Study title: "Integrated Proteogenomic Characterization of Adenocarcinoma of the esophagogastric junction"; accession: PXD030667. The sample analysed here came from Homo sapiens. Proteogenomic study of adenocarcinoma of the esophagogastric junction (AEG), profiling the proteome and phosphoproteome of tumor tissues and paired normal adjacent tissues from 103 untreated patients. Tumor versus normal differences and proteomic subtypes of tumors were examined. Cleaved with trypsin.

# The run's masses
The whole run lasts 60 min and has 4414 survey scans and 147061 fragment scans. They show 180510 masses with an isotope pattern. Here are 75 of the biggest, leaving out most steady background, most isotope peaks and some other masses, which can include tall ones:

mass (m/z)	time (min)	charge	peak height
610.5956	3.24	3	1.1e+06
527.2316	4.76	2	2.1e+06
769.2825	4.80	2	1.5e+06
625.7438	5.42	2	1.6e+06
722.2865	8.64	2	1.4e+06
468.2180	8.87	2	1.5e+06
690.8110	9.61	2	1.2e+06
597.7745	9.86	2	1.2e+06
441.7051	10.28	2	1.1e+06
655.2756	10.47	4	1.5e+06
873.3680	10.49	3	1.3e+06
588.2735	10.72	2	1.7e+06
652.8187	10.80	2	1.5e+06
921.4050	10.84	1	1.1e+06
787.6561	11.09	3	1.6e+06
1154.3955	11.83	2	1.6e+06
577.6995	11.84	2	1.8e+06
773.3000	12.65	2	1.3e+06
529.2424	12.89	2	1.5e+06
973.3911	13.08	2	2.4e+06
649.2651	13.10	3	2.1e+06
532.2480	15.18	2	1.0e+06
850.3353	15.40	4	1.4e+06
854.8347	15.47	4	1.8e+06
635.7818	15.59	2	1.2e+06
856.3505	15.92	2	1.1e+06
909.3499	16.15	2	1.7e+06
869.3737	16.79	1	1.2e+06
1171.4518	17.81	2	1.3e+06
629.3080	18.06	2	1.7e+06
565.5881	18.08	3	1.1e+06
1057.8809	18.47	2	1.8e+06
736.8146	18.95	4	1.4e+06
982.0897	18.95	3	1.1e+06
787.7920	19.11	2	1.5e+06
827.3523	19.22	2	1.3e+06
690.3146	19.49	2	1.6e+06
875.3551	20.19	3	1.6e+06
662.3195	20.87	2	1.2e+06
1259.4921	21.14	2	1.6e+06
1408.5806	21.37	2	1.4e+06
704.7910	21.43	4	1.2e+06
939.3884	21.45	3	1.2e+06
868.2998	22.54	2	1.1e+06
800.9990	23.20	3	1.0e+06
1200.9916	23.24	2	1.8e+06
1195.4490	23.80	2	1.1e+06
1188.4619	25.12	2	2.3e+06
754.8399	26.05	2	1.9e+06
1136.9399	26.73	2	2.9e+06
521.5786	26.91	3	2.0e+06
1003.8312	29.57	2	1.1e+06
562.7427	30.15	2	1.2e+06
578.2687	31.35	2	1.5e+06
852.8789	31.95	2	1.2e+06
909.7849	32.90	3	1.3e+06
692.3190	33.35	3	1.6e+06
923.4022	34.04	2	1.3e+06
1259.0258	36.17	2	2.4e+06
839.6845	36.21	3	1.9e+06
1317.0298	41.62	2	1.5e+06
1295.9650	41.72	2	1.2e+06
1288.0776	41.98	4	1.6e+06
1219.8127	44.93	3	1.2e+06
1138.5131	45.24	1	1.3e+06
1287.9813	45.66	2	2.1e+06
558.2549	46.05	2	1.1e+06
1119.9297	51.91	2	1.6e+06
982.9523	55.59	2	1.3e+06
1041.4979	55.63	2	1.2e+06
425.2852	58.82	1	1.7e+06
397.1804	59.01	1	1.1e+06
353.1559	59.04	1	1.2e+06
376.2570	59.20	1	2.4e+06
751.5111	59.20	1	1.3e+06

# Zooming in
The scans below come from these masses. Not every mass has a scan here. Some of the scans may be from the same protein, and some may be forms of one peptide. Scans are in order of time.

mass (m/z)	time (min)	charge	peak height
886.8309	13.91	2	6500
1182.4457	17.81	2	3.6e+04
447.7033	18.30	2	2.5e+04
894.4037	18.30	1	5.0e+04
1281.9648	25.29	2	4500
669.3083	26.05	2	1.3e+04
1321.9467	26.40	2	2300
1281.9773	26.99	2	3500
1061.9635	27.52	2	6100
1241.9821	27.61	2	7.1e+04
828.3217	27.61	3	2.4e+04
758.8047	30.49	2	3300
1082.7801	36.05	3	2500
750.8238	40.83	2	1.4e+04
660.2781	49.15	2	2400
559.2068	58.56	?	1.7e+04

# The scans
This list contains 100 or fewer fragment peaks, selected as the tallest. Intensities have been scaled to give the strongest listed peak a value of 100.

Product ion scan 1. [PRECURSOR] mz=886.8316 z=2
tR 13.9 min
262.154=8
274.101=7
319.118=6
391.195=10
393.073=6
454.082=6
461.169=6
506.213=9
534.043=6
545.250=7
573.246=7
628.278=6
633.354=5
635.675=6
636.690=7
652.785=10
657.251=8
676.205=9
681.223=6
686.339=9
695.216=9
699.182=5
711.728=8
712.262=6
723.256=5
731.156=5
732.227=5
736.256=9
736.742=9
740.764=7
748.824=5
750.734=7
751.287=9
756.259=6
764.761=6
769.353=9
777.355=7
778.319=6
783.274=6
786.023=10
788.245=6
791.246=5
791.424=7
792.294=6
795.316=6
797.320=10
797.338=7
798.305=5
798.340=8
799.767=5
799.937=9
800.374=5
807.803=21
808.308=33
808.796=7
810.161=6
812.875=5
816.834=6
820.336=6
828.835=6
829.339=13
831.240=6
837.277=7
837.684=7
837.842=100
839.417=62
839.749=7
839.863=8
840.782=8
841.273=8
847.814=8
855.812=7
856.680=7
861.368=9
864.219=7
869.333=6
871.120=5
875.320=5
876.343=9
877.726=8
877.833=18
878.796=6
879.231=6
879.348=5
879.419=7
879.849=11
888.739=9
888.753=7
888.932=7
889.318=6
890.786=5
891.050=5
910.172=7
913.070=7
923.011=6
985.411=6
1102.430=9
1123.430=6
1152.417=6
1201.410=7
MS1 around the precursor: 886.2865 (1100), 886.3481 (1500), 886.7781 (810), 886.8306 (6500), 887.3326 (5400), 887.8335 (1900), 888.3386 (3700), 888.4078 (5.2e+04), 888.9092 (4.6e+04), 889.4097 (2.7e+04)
Peak assignments: 837.842 -> prec-H3PO4 2+, 808.308 -> y_14 2+ isotope, 807.803 -> y_14 2+, 877.833 -> prec-H2O 2+, 391.195 -> y_3, 506.213 -> y_4, 1102.430 -> y_10-H3PO4, 657.251 -> y_11 2+, 262.154 -> y_2, 545.250 -> a_6, 274.101 -> b_3, 573.246 -> b_6, 797.338 -> b_8, 985.411 -> b_10, 1152.417 -> b_11, 788.245 -> y_6, 756.259 -> b_14 2+, 799.767 -> b_15 2+
Proposed peptide: TGDADLSHTSS[Phospho]DDESR 0.40; else TGDADLSHT[Phospho]SSDDESR 0.35; else TGDADLSHTS[Phospho]SDDESR 0.10; else TGDADLS[Phospho]HTSSDDESR 0.05

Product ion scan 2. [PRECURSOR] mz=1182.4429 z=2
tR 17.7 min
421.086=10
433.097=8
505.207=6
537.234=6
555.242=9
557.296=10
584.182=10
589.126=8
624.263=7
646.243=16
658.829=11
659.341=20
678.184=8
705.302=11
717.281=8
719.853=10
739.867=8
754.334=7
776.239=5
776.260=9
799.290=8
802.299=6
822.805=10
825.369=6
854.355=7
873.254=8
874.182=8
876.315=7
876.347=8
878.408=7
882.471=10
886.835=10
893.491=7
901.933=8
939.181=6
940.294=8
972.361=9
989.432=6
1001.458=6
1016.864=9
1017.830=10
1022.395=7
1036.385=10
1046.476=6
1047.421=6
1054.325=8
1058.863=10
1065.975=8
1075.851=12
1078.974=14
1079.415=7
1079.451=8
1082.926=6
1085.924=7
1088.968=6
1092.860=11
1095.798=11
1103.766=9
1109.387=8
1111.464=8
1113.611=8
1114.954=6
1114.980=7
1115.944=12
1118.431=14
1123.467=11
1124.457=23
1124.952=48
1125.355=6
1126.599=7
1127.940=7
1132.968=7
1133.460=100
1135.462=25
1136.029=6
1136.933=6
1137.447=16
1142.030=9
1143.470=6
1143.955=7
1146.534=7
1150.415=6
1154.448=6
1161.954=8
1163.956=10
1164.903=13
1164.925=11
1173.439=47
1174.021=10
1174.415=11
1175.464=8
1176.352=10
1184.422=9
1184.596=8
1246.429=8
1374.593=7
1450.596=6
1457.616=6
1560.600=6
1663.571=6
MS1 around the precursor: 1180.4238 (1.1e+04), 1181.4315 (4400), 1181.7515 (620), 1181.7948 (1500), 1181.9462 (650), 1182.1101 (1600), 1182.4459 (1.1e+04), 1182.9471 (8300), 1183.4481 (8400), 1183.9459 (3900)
Peak assignments: 1133.460 -> prec-H3PO4 2+, 1173.439 -> prec-H2O 2+, 1036.385 -> y_8, 1109.387 -> b_17 2+, 1560.600 -> y_13
Proposed peptide: IWM[Oxidation]Y[Phospho]NC[Carbamidomethyl]HIGGSFS[Phospho]EETEK 0.30; else IWM[Oxidation]Y[Phospho]NC[Carbamidomethyl]HIGGS[Phospho]FSEETEK 0.20; else IWM[Oxidation]Y[Phospho]NC[Carbamidomethyl]HIGGSFSEET[Phospho]EK 0.15

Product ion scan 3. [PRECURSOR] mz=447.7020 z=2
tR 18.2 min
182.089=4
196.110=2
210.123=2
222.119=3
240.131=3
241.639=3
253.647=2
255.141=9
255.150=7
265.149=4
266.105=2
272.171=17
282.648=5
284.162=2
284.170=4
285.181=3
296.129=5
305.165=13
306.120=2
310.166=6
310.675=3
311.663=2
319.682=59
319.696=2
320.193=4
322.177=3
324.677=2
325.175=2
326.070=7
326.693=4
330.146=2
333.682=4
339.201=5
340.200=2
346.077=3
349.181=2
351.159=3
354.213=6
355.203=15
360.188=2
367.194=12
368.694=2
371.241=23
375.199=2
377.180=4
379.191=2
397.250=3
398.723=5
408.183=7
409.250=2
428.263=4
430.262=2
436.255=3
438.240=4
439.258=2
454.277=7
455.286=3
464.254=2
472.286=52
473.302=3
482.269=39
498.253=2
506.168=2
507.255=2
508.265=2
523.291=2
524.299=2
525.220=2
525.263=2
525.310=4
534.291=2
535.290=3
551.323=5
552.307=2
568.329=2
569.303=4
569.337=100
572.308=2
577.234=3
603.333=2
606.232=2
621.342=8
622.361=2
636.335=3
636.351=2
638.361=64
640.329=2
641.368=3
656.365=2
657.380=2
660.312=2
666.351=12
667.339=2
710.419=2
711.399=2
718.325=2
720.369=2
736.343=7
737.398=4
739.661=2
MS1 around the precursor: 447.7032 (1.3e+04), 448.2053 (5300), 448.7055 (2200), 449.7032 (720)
Peak assignments: 569.337 -> y_5, 638.361 -> y_6-H3PO4, 319.682 -> y_6-H3PO4 2+, 472.286 -> y_4, 371.241 -> y_3, 272.171 -> y_2, 355.203 -> y_7-H3PO4 2+, 255.141 -> y_2-NH3, 454.277 -> y_4-H2O, 736.343 -> y_6, 326.070 -> b_3, 354.213 -> y_3-NH3, 551.323 -> y_5-H2O, 398.723 -> prec-H3PO4 2+, 718.325 -> y_6-H2O, 552.307 -> y_5-NH3, 525.263 -> b_6-H3PO4, 506.168 -> b_5-H2O
Proposed peptide: SAS[Phospho]PTVPR 0.95

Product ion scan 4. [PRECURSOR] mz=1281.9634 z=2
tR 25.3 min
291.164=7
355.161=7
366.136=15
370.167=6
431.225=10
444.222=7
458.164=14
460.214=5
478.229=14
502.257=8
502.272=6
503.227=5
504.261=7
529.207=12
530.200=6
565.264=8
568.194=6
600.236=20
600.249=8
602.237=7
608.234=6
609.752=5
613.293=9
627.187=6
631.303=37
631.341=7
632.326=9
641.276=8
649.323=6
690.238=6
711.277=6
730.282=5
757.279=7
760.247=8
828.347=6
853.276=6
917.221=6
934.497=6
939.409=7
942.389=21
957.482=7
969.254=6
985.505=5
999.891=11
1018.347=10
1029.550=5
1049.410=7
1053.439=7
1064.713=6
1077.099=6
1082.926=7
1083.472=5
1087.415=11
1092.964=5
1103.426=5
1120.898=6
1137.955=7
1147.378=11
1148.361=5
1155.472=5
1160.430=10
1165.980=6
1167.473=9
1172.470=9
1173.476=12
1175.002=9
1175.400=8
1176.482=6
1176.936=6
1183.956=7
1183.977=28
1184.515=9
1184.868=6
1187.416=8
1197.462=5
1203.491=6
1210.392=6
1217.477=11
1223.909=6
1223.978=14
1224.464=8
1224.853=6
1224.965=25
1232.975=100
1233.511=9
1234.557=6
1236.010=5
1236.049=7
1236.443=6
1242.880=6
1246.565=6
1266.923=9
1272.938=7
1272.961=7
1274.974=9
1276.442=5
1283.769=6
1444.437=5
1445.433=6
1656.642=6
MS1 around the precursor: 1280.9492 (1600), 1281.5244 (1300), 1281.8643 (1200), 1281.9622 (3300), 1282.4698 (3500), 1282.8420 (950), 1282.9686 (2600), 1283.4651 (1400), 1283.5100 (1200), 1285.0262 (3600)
Peak assignments: 1232.975 -> prec-H3PO4 2+, 631.303 -> y_7-H3PO4, 942.389 -> y_9, 600.236 -> y_6, 478.229 -> b_4, 458.164 -> y_4, 529.207 -> y_5, 1173.476 -> y_11 isotope, 1147.378 -> b_9, 1018.347 -> b_8, 431.225 -> y_5-H3PO4, 1172.470 -> y_11, 502.257 -> y_6-H3PO4, 760.247 -> b_6, 291.164 -> y_3, 1049.410 -> b_9-H3PO4, 1272.961 -> prec-H2O 2+, 1053.439 -> y_10-H2O, 1656.642 -> y_15-H2O, 711.277 -> y_7-H2O, 828.347 -> y_8, 460.214 -> b_4-H2O, 1155.472 -> y_11-NH3, 1276.442 -> b_10
Proposed peptide: SKFDS[Phospho]DEEEEDTENVEAAS[Phospho]SGK 0.75; else SKFDS[Phospho]DEEEEDTENVEAASS[Phospho]GK 0.15; else S[Phospho]KFDSDEEEEDTENVEAAS[Phospho]SGK 0.10

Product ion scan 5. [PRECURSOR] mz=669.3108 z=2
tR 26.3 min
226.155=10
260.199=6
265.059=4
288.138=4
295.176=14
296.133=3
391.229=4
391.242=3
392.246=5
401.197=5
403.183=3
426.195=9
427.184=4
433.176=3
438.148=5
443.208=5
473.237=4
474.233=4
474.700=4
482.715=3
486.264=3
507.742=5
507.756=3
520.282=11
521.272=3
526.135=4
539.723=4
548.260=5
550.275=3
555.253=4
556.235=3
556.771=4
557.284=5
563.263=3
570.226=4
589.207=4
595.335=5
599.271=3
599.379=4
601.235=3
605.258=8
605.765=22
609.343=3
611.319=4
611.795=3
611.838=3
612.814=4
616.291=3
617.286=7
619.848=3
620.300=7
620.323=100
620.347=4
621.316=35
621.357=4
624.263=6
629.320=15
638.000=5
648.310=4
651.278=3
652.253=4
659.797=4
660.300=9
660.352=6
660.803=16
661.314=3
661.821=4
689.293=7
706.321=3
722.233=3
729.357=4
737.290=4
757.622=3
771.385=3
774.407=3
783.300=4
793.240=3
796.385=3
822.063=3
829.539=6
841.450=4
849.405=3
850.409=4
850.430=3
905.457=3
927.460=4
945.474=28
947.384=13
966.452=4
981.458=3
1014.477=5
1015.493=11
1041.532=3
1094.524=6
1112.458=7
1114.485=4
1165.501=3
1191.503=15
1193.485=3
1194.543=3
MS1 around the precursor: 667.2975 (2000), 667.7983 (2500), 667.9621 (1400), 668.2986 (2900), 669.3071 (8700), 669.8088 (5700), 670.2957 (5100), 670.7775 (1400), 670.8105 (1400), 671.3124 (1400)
Peak assignments: 620.323 -> prec-H3PO4 2+, 945.474 -> y_8, 660.803 -> prec-NH3 2+, 1191.503 -> b_10, 295.176 -> b_3-H3PO4, 947.384 -> b_8, 520.282 -> y_4, 226.155 -> b_2, 660.300 -> prec-H2O 2+, 426.195 -> internal PQAE, 605.258 -> y_10 2+, 689.293 -> b_6, 1112.458 -> y_9, 260.199 -> y_2, 1014.477 -> y_9-H3PO4, 473.237 -> y_8 2+, 539.723 -> b_9 2+, 927.460 -> y_8-H2O, 265.059 -> internal PS[Phospho], 507.756 -> y_9-H3PO4 2+, 601.235 -> b_5-NH3, 849.405 -> b_8-H3PO4, 391.242 -> y_3
Proposed peptide: KPS[Phospho]PQAEEMLK 0.99

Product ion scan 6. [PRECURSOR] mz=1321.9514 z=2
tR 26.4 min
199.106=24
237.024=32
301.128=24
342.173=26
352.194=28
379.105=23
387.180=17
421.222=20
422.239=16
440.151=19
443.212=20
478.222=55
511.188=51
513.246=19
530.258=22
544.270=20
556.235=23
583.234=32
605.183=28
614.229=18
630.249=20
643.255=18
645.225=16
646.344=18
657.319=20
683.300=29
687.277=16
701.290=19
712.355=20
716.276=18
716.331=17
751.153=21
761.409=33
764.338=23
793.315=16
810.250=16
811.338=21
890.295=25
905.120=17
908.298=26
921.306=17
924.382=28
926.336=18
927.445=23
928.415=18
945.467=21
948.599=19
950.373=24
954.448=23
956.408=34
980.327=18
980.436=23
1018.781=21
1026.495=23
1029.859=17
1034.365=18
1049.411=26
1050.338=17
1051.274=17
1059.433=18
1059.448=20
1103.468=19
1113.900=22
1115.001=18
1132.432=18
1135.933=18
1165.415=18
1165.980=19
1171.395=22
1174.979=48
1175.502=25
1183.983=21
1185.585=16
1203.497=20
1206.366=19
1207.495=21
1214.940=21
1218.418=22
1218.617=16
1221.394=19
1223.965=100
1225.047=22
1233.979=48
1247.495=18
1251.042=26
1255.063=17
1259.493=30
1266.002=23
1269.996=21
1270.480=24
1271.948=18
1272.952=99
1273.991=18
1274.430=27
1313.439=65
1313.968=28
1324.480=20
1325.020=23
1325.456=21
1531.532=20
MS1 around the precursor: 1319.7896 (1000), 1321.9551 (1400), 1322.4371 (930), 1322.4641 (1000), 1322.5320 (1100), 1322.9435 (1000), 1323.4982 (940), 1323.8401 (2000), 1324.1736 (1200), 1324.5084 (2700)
Peak assignments: 1272.952 -> prec-H3PO4 2+, 1313.439 -> prec-NH3 2+, 511.188 -> y_5-H3PO4, 924.382 -> y_9-H3PO4, 1049.411 -> b_9-H3PO4, 908.298 -> y_8, 890.295 -> y_8-H2O, 1171.395 -> b_20-H3PO4 2+, 440.151 -> y_4-H3PO4, 1165.415 -> y_20-H2O 2+, 1034.365 -> y_18-H2O 2+, 645.225 -> b_5
Proposed peptide: S[Phospho]KFDSDEEEEDTENVEAAS[Phospho]S[Phospho]GK 0.65; else SKFDS[Phospho]DEEEEDTENVEAAS[Phospho]S[Phospho]GK 0.10; else SKFDSDEEEEDT[Phospho]ENVEAAS[Phospho]S[Phospho]GK 0.10

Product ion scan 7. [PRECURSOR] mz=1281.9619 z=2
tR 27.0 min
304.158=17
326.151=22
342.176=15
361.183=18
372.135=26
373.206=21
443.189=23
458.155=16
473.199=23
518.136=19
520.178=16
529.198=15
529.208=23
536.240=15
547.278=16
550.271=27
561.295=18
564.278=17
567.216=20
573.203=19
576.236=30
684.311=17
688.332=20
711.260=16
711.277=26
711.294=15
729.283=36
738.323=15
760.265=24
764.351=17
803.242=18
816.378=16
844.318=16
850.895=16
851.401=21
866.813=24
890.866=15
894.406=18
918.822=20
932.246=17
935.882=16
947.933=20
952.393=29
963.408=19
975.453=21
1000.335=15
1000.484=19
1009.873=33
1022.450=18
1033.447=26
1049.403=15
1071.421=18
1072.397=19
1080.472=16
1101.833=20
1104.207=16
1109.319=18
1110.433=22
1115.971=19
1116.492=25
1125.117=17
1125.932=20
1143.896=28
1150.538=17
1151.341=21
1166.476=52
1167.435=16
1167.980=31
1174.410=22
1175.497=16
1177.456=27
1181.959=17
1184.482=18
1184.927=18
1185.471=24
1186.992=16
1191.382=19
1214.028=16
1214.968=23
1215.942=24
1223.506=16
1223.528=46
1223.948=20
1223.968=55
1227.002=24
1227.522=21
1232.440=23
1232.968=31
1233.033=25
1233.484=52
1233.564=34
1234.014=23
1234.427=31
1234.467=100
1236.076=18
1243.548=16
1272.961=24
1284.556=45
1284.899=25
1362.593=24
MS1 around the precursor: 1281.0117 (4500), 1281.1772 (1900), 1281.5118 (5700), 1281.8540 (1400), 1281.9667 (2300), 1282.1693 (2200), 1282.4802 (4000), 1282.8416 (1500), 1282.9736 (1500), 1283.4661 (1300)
Peak assignments: 729.283 -> y_7, 1232.968 -> prec-H3PO4 2+, 711.277 -> y_7-H2O, 1272.961 -> prec-H2O 2+, 760.265 -> b_6, 1071.421 -> y_10, 1000.335 -> b_8-H2O, 1049.403 -> b_9-H3PO4, 529.198 -> y_5
Proposed peptide: S[Phospho]KFDSDEEEEDTENVEAASS[Phospho]GK 0.35; else S[Phospho]KFDSDEEEEDTENVEAAS[Phospho]SGK 0.20

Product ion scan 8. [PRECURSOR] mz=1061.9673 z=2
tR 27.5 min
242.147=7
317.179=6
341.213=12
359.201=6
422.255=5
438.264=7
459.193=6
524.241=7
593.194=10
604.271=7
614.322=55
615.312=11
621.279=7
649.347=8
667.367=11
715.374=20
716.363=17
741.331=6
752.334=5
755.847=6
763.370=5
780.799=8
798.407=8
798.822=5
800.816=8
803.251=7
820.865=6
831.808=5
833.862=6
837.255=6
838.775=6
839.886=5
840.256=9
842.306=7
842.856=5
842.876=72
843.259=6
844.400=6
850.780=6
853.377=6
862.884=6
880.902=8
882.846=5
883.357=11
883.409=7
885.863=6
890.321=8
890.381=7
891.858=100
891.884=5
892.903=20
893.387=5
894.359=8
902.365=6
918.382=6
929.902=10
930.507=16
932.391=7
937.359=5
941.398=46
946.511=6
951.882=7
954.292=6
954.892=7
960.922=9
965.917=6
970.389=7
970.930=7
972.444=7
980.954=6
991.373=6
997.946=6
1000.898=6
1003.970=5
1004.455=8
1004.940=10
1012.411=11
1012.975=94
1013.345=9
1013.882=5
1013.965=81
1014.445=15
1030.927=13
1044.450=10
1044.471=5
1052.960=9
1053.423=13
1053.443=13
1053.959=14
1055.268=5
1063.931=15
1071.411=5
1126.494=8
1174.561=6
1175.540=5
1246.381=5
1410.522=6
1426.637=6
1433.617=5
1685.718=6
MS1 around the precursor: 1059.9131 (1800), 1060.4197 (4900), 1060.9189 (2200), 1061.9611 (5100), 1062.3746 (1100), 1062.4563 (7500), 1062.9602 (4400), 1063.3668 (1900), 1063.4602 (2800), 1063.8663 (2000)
Peak assignments: 891.858 -> y_17 2+, 1012.975 -> prec-H3PO4 2+, 842.876 -> y_17-H3PO4 2+, 614.322 -> y_6, 941.398 -> y_18 2+, 715.374 -> y_7, 930.507 -> y_9, 1053.443 -> prec-NH3 2+, 341.213 -> b_3, 883.357 -> y_17-NH3 2+, 1052.960 -> prec-H2O 2+, 242.147 -> b_2, 932.391 -> y_18-H2O 2+, 438.264 -> b_4, 359.201 -> y_3, 1174.561 -> y_11, 833.862 -> b_17-H3PO4 2+, 317.179 -> internal SKT, 965.917 -> b_19-H2O 2+, 882.846 -> y_17-H2O 2+
Proposed peptide: LQVPGGDS[Phospho]DEDSKTPSASPR 0.90

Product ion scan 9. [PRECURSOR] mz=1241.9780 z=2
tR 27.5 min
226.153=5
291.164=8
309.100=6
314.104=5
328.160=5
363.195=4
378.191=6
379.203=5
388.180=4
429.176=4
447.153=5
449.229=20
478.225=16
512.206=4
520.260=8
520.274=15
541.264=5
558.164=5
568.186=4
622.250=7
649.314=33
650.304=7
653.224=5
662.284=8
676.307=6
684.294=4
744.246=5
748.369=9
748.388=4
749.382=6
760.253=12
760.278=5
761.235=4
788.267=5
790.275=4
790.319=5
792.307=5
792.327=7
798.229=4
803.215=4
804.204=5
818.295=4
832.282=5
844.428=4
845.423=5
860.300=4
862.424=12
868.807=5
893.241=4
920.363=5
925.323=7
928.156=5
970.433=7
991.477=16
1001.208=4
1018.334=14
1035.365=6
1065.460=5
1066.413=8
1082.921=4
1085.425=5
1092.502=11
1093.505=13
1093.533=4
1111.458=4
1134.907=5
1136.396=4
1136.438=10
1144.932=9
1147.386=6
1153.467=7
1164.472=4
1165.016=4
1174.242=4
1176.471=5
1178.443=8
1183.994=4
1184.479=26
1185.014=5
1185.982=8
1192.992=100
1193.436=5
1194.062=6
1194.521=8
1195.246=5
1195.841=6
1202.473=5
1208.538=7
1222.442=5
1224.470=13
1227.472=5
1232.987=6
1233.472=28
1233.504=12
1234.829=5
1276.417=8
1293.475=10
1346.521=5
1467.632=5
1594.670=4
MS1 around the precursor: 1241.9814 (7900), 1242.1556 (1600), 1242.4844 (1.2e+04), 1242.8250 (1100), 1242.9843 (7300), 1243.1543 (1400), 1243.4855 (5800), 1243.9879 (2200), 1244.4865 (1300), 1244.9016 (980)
Peak assignments: 1192.992 -> prec-H3PO4 2+, 649.314 -> y_7, 1233.472 -> prec-NH3 2+, 449.229 -> y_5, 478.225 -> b_4, 991.477 -> y_10, 520.274 -> y_6, 1018.334 -> b_8, 1093.505 -> y_11 isotope, 760.253 -> b_6, 862.424 -> y_9, 1092.502 -> y_11, 1293.475 -> b_11-H3PO4, 291.164 -> y_3, 1178.443 -> b_10-H3PO4, 662.284 -> b_6-H3PO4, 1276.417 -> b_10, 1232.987 -> prec-H2O 2+, 378.191 -> y_4, 1147.386 -> b_9, 1085.425 -> y_20-H3PO4 2+, 920.363 -> b_8-H3PO4, 1594.670 -> y_15, 748.388 -> y_8, 844.428 -> y_9-H2O
Proposed peptide: SKFDS[Phospho]DEEEEDTENVEAASSGK 0.98

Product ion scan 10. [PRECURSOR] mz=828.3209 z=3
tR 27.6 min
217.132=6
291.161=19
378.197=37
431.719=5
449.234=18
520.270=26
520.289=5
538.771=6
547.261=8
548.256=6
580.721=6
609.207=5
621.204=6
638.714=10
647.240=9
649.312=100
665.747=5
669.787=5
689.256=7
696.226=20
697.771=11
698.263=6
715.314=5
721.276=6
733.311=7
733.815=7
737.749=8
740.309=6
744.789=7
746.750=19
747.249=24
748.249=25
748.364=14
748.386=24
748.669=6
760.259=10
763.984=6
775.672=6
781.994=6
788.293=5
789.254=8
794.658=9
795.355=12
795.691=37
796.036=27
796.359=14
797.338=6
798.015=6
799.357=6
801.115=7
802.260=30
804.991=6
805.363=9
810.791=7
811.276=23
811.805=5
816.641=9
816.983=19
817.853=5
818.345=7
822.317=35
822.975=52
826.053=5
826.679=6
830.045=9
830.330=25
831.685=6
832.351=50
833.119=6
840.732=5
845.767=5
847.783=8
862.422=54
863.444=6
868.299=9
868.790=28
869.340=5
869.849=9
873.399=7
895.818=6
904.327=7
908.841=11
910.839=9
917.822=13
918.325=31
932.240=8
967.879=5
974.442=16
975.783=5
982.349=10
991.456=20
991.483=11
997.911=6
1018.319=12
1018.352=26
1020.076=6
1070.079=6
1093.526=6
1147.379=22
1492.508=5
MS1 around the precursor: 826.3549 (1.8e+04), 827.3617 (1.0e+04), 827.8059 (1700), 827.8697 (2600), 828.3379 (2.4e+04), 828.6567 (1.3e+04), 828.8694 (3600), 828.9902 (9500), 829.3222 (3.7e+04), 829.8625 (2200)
Same neutral mass as scan 9, at another charge and at about the same time. A modification may sit on another residue here, which would move the fragments between the two sites. Recurring here: that scan's y_3, y_4, y_5, y_6, y_7, y_8, y_9 and y_10.
Peak assignments: 649.312 -> y_7, 862.422 -> y_9, 378.197 -> y_4, 822.317 -> prec-H2O 3+, 802.260 -> b_13-H2O 2+, 1018.352 -> b_8, 520.270 -> y_6, 748.386 -> y_8, 747.249 -> b_12 2+ isotope, 811.276 -> b_13 2+, 1147.379 -> b_9, 696.226 -> b_11 2+, 991.456 -> y_10, 746.750 -> b_12 2+, 291.161 -> y_3, 449.234 -> y_5, 974.442 -> y_10-NH3, 917.822 -> b_15 2+, 908.841 -> b_15-H2O 2+, 697.771 -> b_12-H3PO4 2+, 982.349 -> b_16 2+, 760.259 -> b_6, 638.714 -> b_10 2+, 647.240 -> b_11-H3PO4 2+, 868.299 -> b_14 2+, 547.261 -> b_5-H3PO4, 737.749 -> b_12-H2O 2+, 733.815 -> y_14 2+ isotope, 733.311 -> y_14 2+, 431.719 -> y_9 2+, 1492.508 -> b_12
Proposed peptide: S[Phospho]KFDSDEEEEDTENVEAASSGK 0.85; else SKFDS[Phospho]DEEEEDTENVEAASSGK 0.15

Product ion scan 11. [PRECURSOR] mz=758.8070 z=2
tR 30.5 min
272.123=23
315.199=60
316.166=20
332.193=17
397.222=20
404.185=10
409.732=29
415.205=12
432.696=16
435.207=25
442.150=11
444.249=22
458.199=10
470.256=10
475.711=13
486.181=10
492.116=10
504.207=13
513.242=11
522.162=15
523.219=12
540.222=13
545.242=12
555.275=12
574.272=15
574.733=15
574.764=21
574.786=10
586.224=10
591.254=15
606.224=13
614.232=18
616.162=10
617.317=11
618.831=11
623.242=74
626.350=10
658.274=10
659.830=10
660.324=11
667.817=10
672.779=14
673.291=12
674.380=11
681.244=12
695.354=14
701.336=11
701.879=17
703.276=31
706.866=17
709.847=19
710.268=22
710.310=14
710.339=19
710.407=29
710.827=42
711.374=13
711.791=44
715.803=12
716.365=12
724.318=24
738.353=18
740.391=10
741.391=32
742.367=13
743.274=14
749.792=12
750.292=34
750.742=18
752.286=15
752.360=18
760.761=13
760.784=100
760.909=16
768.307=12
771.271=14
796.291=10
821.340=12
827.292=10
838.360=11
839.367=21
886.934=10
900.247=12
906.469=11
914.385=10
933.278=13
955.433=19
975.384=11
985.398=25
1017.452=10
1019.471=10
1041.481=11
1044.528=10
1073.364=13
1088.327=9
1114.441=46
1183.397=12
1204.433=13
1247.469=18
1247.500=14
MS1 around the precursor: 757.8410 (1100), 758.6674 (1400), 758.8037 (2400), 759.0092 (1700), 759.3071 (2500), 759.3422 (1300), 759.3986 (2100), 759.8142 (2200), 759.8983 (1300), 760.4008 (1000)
Peak assignments: 623.242 -> y_10 2+, 315.199 -> y_3, 1114.441 -> y_9, 750.292 -> prec-NH3 2+, 985.398 -> y_8, 724.318 -> y_6, 272.123 -> b_3, 444.249 -> y_4, 614.232 -> y_10-H2O 2+, 522.162 -> internal MEM[Oxidation]N, 672.779 -> y_11 2+, 1073.364 -> b_9, 749.792 -> prec-H2O 2+, 821.340 -> y_7-NH3, 838.360 -> y_7, 975.384 -> b_9-H3PO4, 740.391 -> y_7-H3PO4, 626.350 -> y_6-H3PO4
Proposed peptide: DGVMEM[Oxidation]NS[Phospho]IEPAK 0.99

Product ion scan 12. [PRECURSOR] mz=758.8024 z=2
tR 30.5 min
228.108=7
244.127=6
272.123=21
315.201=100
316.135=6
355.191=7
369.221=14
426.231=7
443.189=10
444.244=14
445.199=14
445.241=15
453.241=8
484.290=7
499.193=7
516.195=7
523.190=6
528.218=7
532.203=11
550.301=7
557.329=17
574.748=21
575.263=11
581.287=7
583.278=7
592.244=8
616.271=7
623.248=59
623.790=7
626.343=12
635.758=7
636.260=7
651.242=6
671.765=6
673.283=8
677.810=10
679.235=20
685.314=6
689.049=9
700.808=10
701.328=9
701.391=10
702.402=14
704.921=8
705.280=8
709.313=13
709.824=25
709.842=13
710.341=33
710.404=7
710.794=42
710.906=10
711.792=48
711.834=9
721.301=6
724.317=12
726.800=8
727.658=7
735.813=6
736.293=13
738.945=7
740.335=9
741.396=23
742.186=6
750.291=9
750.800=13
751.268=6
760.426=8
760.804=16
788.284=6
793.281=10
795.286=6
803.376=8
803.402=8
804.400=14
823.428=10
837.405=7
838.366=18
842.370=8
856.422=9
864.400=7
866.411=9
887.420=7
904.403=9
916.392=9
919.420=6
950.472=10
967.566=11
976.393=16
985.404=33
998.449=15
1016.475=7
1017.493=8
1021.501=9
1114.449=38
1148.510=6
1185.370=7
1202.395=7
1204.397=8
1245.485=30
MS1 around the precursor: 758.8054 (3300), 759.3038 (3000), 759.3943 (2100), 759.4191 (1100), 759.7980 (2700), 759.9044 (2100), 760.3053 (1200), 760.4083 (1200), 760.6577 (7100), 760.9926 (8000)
The same precursor as scan 11 and at about the same time. Recurring here: that scan's b_3, y_3, y_4, y_6, y_7, y_8, y_9 and y_10 2+.
Peak assignments: 315.201 -> y_3, 623.248 -> y_10 2+, 1114.449 -> y_9, 985.404 -> y_8, 1245.485 -> y_10, 709.824 -> prec-H3PO4 2+, 272.123 -> b_3, 679.235 -> b_6, 838.366 -> y_7, 557.329 -> y_5, 444.244 -> y_4, 750.800 -> prec-NH3 2+ isotope, 724.317 -> y_6, 626.343 -> y_6-H3PO4, 532.203 -> b_5, 793.281 -> b_7, 750.291 -> prec-NH3 2+, 726.800 -> prec-CH4SO 2+, 887.420 -> y_8-H3PO4, 1202.395 -> b_10, 1185.370 -> b_10-NH3, 426.231 -> y_4-H2O, 1016.475 -> y_9-H3PO4, 623.790 -> y_11-H3PO4 2+, 244.127 -> a_3, 651.242 -> a_6
Proposed peptide: DGVMEM[Oxidation]NS[Phospho]IEPAK 0.99

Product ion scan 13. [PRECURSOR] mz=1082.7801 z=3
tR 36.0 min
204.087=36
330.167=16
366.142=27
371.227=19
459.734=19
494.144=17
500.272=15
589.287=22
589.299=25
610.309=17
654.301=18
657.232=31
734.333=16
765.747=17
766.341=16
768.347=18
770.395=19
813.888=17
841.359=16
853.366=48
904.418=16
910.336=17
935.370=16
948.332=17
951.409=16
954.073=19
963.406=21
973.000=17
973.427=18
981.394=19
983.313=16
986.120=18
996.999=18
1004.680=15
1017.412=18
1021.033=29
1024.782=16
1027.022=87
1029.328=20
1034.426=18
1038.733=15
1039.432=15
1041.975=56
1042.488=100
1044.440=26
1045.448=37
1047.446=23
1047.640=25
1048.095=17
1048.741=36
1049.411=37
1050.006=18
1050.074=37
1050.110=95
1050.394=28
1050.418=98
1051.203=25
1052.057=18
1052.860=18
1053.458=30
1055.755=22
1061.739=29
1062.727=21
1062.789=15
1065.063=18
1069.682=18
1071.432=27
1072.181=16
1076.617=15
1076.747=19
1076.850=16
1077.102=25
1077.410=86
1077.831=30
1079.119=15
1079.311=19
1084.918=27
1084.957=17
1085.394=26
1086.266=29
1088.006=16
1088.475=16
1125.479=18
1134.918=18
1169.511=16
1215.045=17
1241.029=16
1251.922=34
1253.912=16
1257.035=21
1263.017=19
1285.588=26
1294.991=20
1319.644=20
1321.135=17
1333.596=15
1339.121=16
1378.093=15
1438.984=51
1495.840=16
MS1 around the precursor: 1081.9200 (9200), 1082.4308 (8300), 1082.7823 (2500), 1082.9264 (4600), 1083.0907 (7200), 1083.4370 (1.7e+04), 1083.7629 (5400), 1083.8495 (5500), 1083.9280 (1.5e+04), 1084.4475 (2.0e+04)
Peak assignments: none
Proposed peptide: unassigned

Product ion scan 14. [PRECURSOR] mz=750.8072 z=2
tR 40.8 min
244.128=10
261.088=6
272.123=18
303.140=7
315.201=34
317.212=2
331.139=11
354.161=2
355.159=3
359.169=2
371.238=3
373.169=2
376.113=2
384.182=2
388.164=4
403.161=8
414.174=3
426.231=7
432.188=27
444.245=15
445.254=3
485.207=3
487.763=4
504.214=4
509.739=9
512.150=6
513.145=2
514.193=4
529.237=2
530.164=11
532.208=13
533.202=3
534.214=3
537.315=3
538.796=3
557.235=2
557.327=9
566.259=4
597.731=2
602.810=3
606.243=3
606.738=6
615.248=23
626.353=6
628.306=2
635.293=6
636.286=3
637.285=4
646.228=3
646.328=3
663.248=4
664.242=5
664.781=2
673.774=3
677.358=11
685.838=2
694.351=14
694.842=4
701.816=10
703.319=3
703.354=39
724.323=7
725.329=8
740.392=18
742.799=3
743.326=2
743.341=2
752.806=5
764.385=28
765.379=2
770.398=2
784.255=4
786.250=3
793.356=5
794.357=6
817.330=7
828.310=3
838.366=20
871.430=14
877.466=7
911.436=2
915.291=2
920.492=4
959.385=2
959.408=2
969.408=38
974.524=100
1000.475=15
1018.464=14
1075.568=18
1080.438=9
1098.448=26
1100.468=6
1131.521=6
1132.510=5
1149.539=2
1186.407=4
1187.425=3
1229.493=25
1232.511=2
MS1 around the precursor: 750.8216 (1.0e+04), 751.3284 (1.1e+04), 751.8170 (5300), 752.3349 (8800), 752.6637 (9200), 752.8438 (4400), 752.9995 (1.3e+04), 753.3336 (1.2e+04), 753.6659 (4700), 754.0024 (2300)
Compared with scan 12, this peptide measures about 15.99 Da lighter. Recurring here: that scan's b_3, b_5, y_3, y_4, y_5, y_6 and y_7. Shifted by that mass: that scan's b_6 to 663.248, b_10 to 1186.407, y_8 to 969.408, y_9 to 1098.448, y_10 to 1229.493.
Peak assignments: 969.408 -> y_8, 315.201 -> y_3, 1098.448 -> y_9, 1229.493 -> y_10, 615.248 -> y_10 2+, 838.366 -> y_7, 272.123 -> b_3, 740.392 -> y_7-H3PO4, 444.245 -> y_4, 1000.475 -> y_9-H3PO4, 871.430 -> y_8-H3PO4, 532.208 -> b_5, 701.816 -> prec-H3PO4 2+, 244.128 -> a_3, 557.327 -> y_5, 1080.438 -> y_9-H2O, 403.161 -> b_4, 426.231 -> y_4-H2O, 724.323 -> y_6, 1131.521 -> y_10-H3PO4, 626.353 -> y_6-H3PO4, 261.088 -> internal ME, 606.738 -> y_10-NH3 2+, 514.193 -> b_5-H2O, 663.248 -> b_6, 1186.407 -> b_10, 566.259 -> y_10-H3PO4 2+, 606.243 -> y_10-H2O 2+, 485.207 -> y_8 2+, 959.385 -> b_9-H3PO4, 664.781 -> y_11 2+
Proposed peptide: DGVMEMNS[Phospho]IEPAK 0.99

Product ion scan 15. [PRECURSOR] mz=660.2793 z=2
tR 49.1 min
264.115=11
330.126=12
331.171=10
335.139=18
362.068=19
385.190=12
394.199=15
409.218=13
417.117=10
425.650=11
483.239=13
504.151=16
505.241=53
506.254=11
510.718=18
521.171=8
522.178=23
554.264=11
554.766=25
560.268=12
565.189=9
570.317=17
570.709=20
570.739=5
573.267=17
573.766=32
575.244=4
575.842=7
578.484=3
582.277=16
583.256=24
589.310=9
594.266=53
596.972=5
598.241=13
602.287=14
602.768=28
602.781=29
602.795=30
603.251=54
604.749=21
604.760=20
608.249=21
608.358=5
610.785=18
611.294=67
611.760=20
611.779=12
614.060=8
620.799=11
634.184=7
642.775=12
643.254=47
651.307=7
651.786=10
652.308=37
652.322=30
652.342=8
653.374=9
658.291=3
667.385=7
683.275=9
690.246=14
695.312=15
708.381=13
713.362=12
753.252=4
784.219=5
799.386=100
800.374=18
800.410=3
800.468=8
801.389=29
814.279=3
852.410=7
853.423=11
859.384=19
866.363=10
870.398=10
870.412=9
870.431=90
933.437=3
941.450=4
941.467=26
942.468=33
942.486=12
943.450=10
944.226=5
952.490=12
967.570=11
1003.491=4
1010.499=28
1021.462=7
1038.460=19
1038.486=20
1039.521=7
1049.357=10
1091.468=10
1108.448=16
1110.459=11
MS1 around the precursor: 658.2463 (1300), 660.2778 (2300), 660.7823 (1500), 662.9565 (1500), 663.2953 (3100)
Peak assignments: 799.386 -> y_6, 870.431 -> y_7, 611.294 -> prec-H3PO4 2+, 603.251 -> y_10 2+, 594.266 -> y_10-H2O 2+, 652.322 -> y_5, 1010.499 -> y_9-H3PO4, 941.467 -> y_8, 362.068 -> b_3-NH3, 504.151 -> b_5-NH3, 1108.448 -> y_9, 554.264 -> y_10-H3PO4 2+, 521.171 -> b_5
Proposed peptide: NPS[Phospho]AAFFC[Carbamidomethyl]VAR 0.99

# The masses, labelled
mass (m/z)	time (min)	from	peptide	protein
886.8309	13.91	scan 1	TGDADLSHTSS[Phospho]DDESR (site uncertain)	OBSCN
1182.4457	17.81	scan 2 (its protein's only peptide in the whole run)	IWM[Oxidation]Y[Phospho]NC[Carbamidomethyl]HIGGSFS[Phospho]EETEK (only a guess)	LOXL2, if the peptide is right (rests on one peptide)
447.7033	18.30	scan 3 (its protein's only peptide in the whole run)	SAS[Phospho]PTVPR	EVPL (rests on one peptide)
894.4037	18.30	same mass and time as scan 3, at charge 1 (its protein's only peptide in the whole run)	SAS[Phospho]PTVPR	EVPL (rests on one peptide)
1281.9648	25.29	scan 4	SKFDS[Phospho]DEEEEDTENVEAAS[Phospho]SGK (site uncertain)	PNISR
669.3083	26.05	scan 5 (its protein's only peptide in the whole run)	KPS[Phospho]PQAEEMLK	MAD2L1BP (rests on one peptide)
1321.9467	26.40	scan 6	S[Phospho]KFDSDEEEEDTENVEAAS[Phospho]S[Phospho]GK (site uncertain)	PNISR
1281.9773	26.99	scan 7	S[Phospho]KFDSDEEEEDTENVEAASS[Phospho]GK (only a guess)	PNISR, if the peptide is right
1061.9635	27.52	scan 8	LQVPGGDS[Phospho]DEDSKTPSASPR	OBSCN
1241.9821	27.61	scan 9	SKFDS[Phospho]DEEEEDTENVEAASSGK	PNISR
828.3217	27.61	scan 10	S[Phospho]KFDSDEEEEDTENVEAASSGK (site uncertain)	PNISR
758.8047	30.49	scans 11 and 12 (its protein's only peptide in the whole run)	DGVMEM[Oxidation]NS[Phospho]IEPAK	SLC2A3 (rests on one peptide)
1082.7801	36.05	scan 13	unknown	-
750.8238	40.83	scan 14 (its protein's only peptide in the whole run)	DGVMEMNS[Phospho]IEPAK	SLC2A3 (rests on one peptide)
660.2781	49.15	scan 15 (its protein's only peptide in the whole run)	NPS[Phospho]AAFFC[Carbamidomethyl]VAR	GGCT (rests on one peptide)
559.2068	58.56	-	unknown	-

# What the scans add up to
- Scans 1 and 8: 2 peptides of Obscurin (OBSCN, Q5VST9). These scans cover residues 4795-4810 and 5556-5575 of its 7968 residues.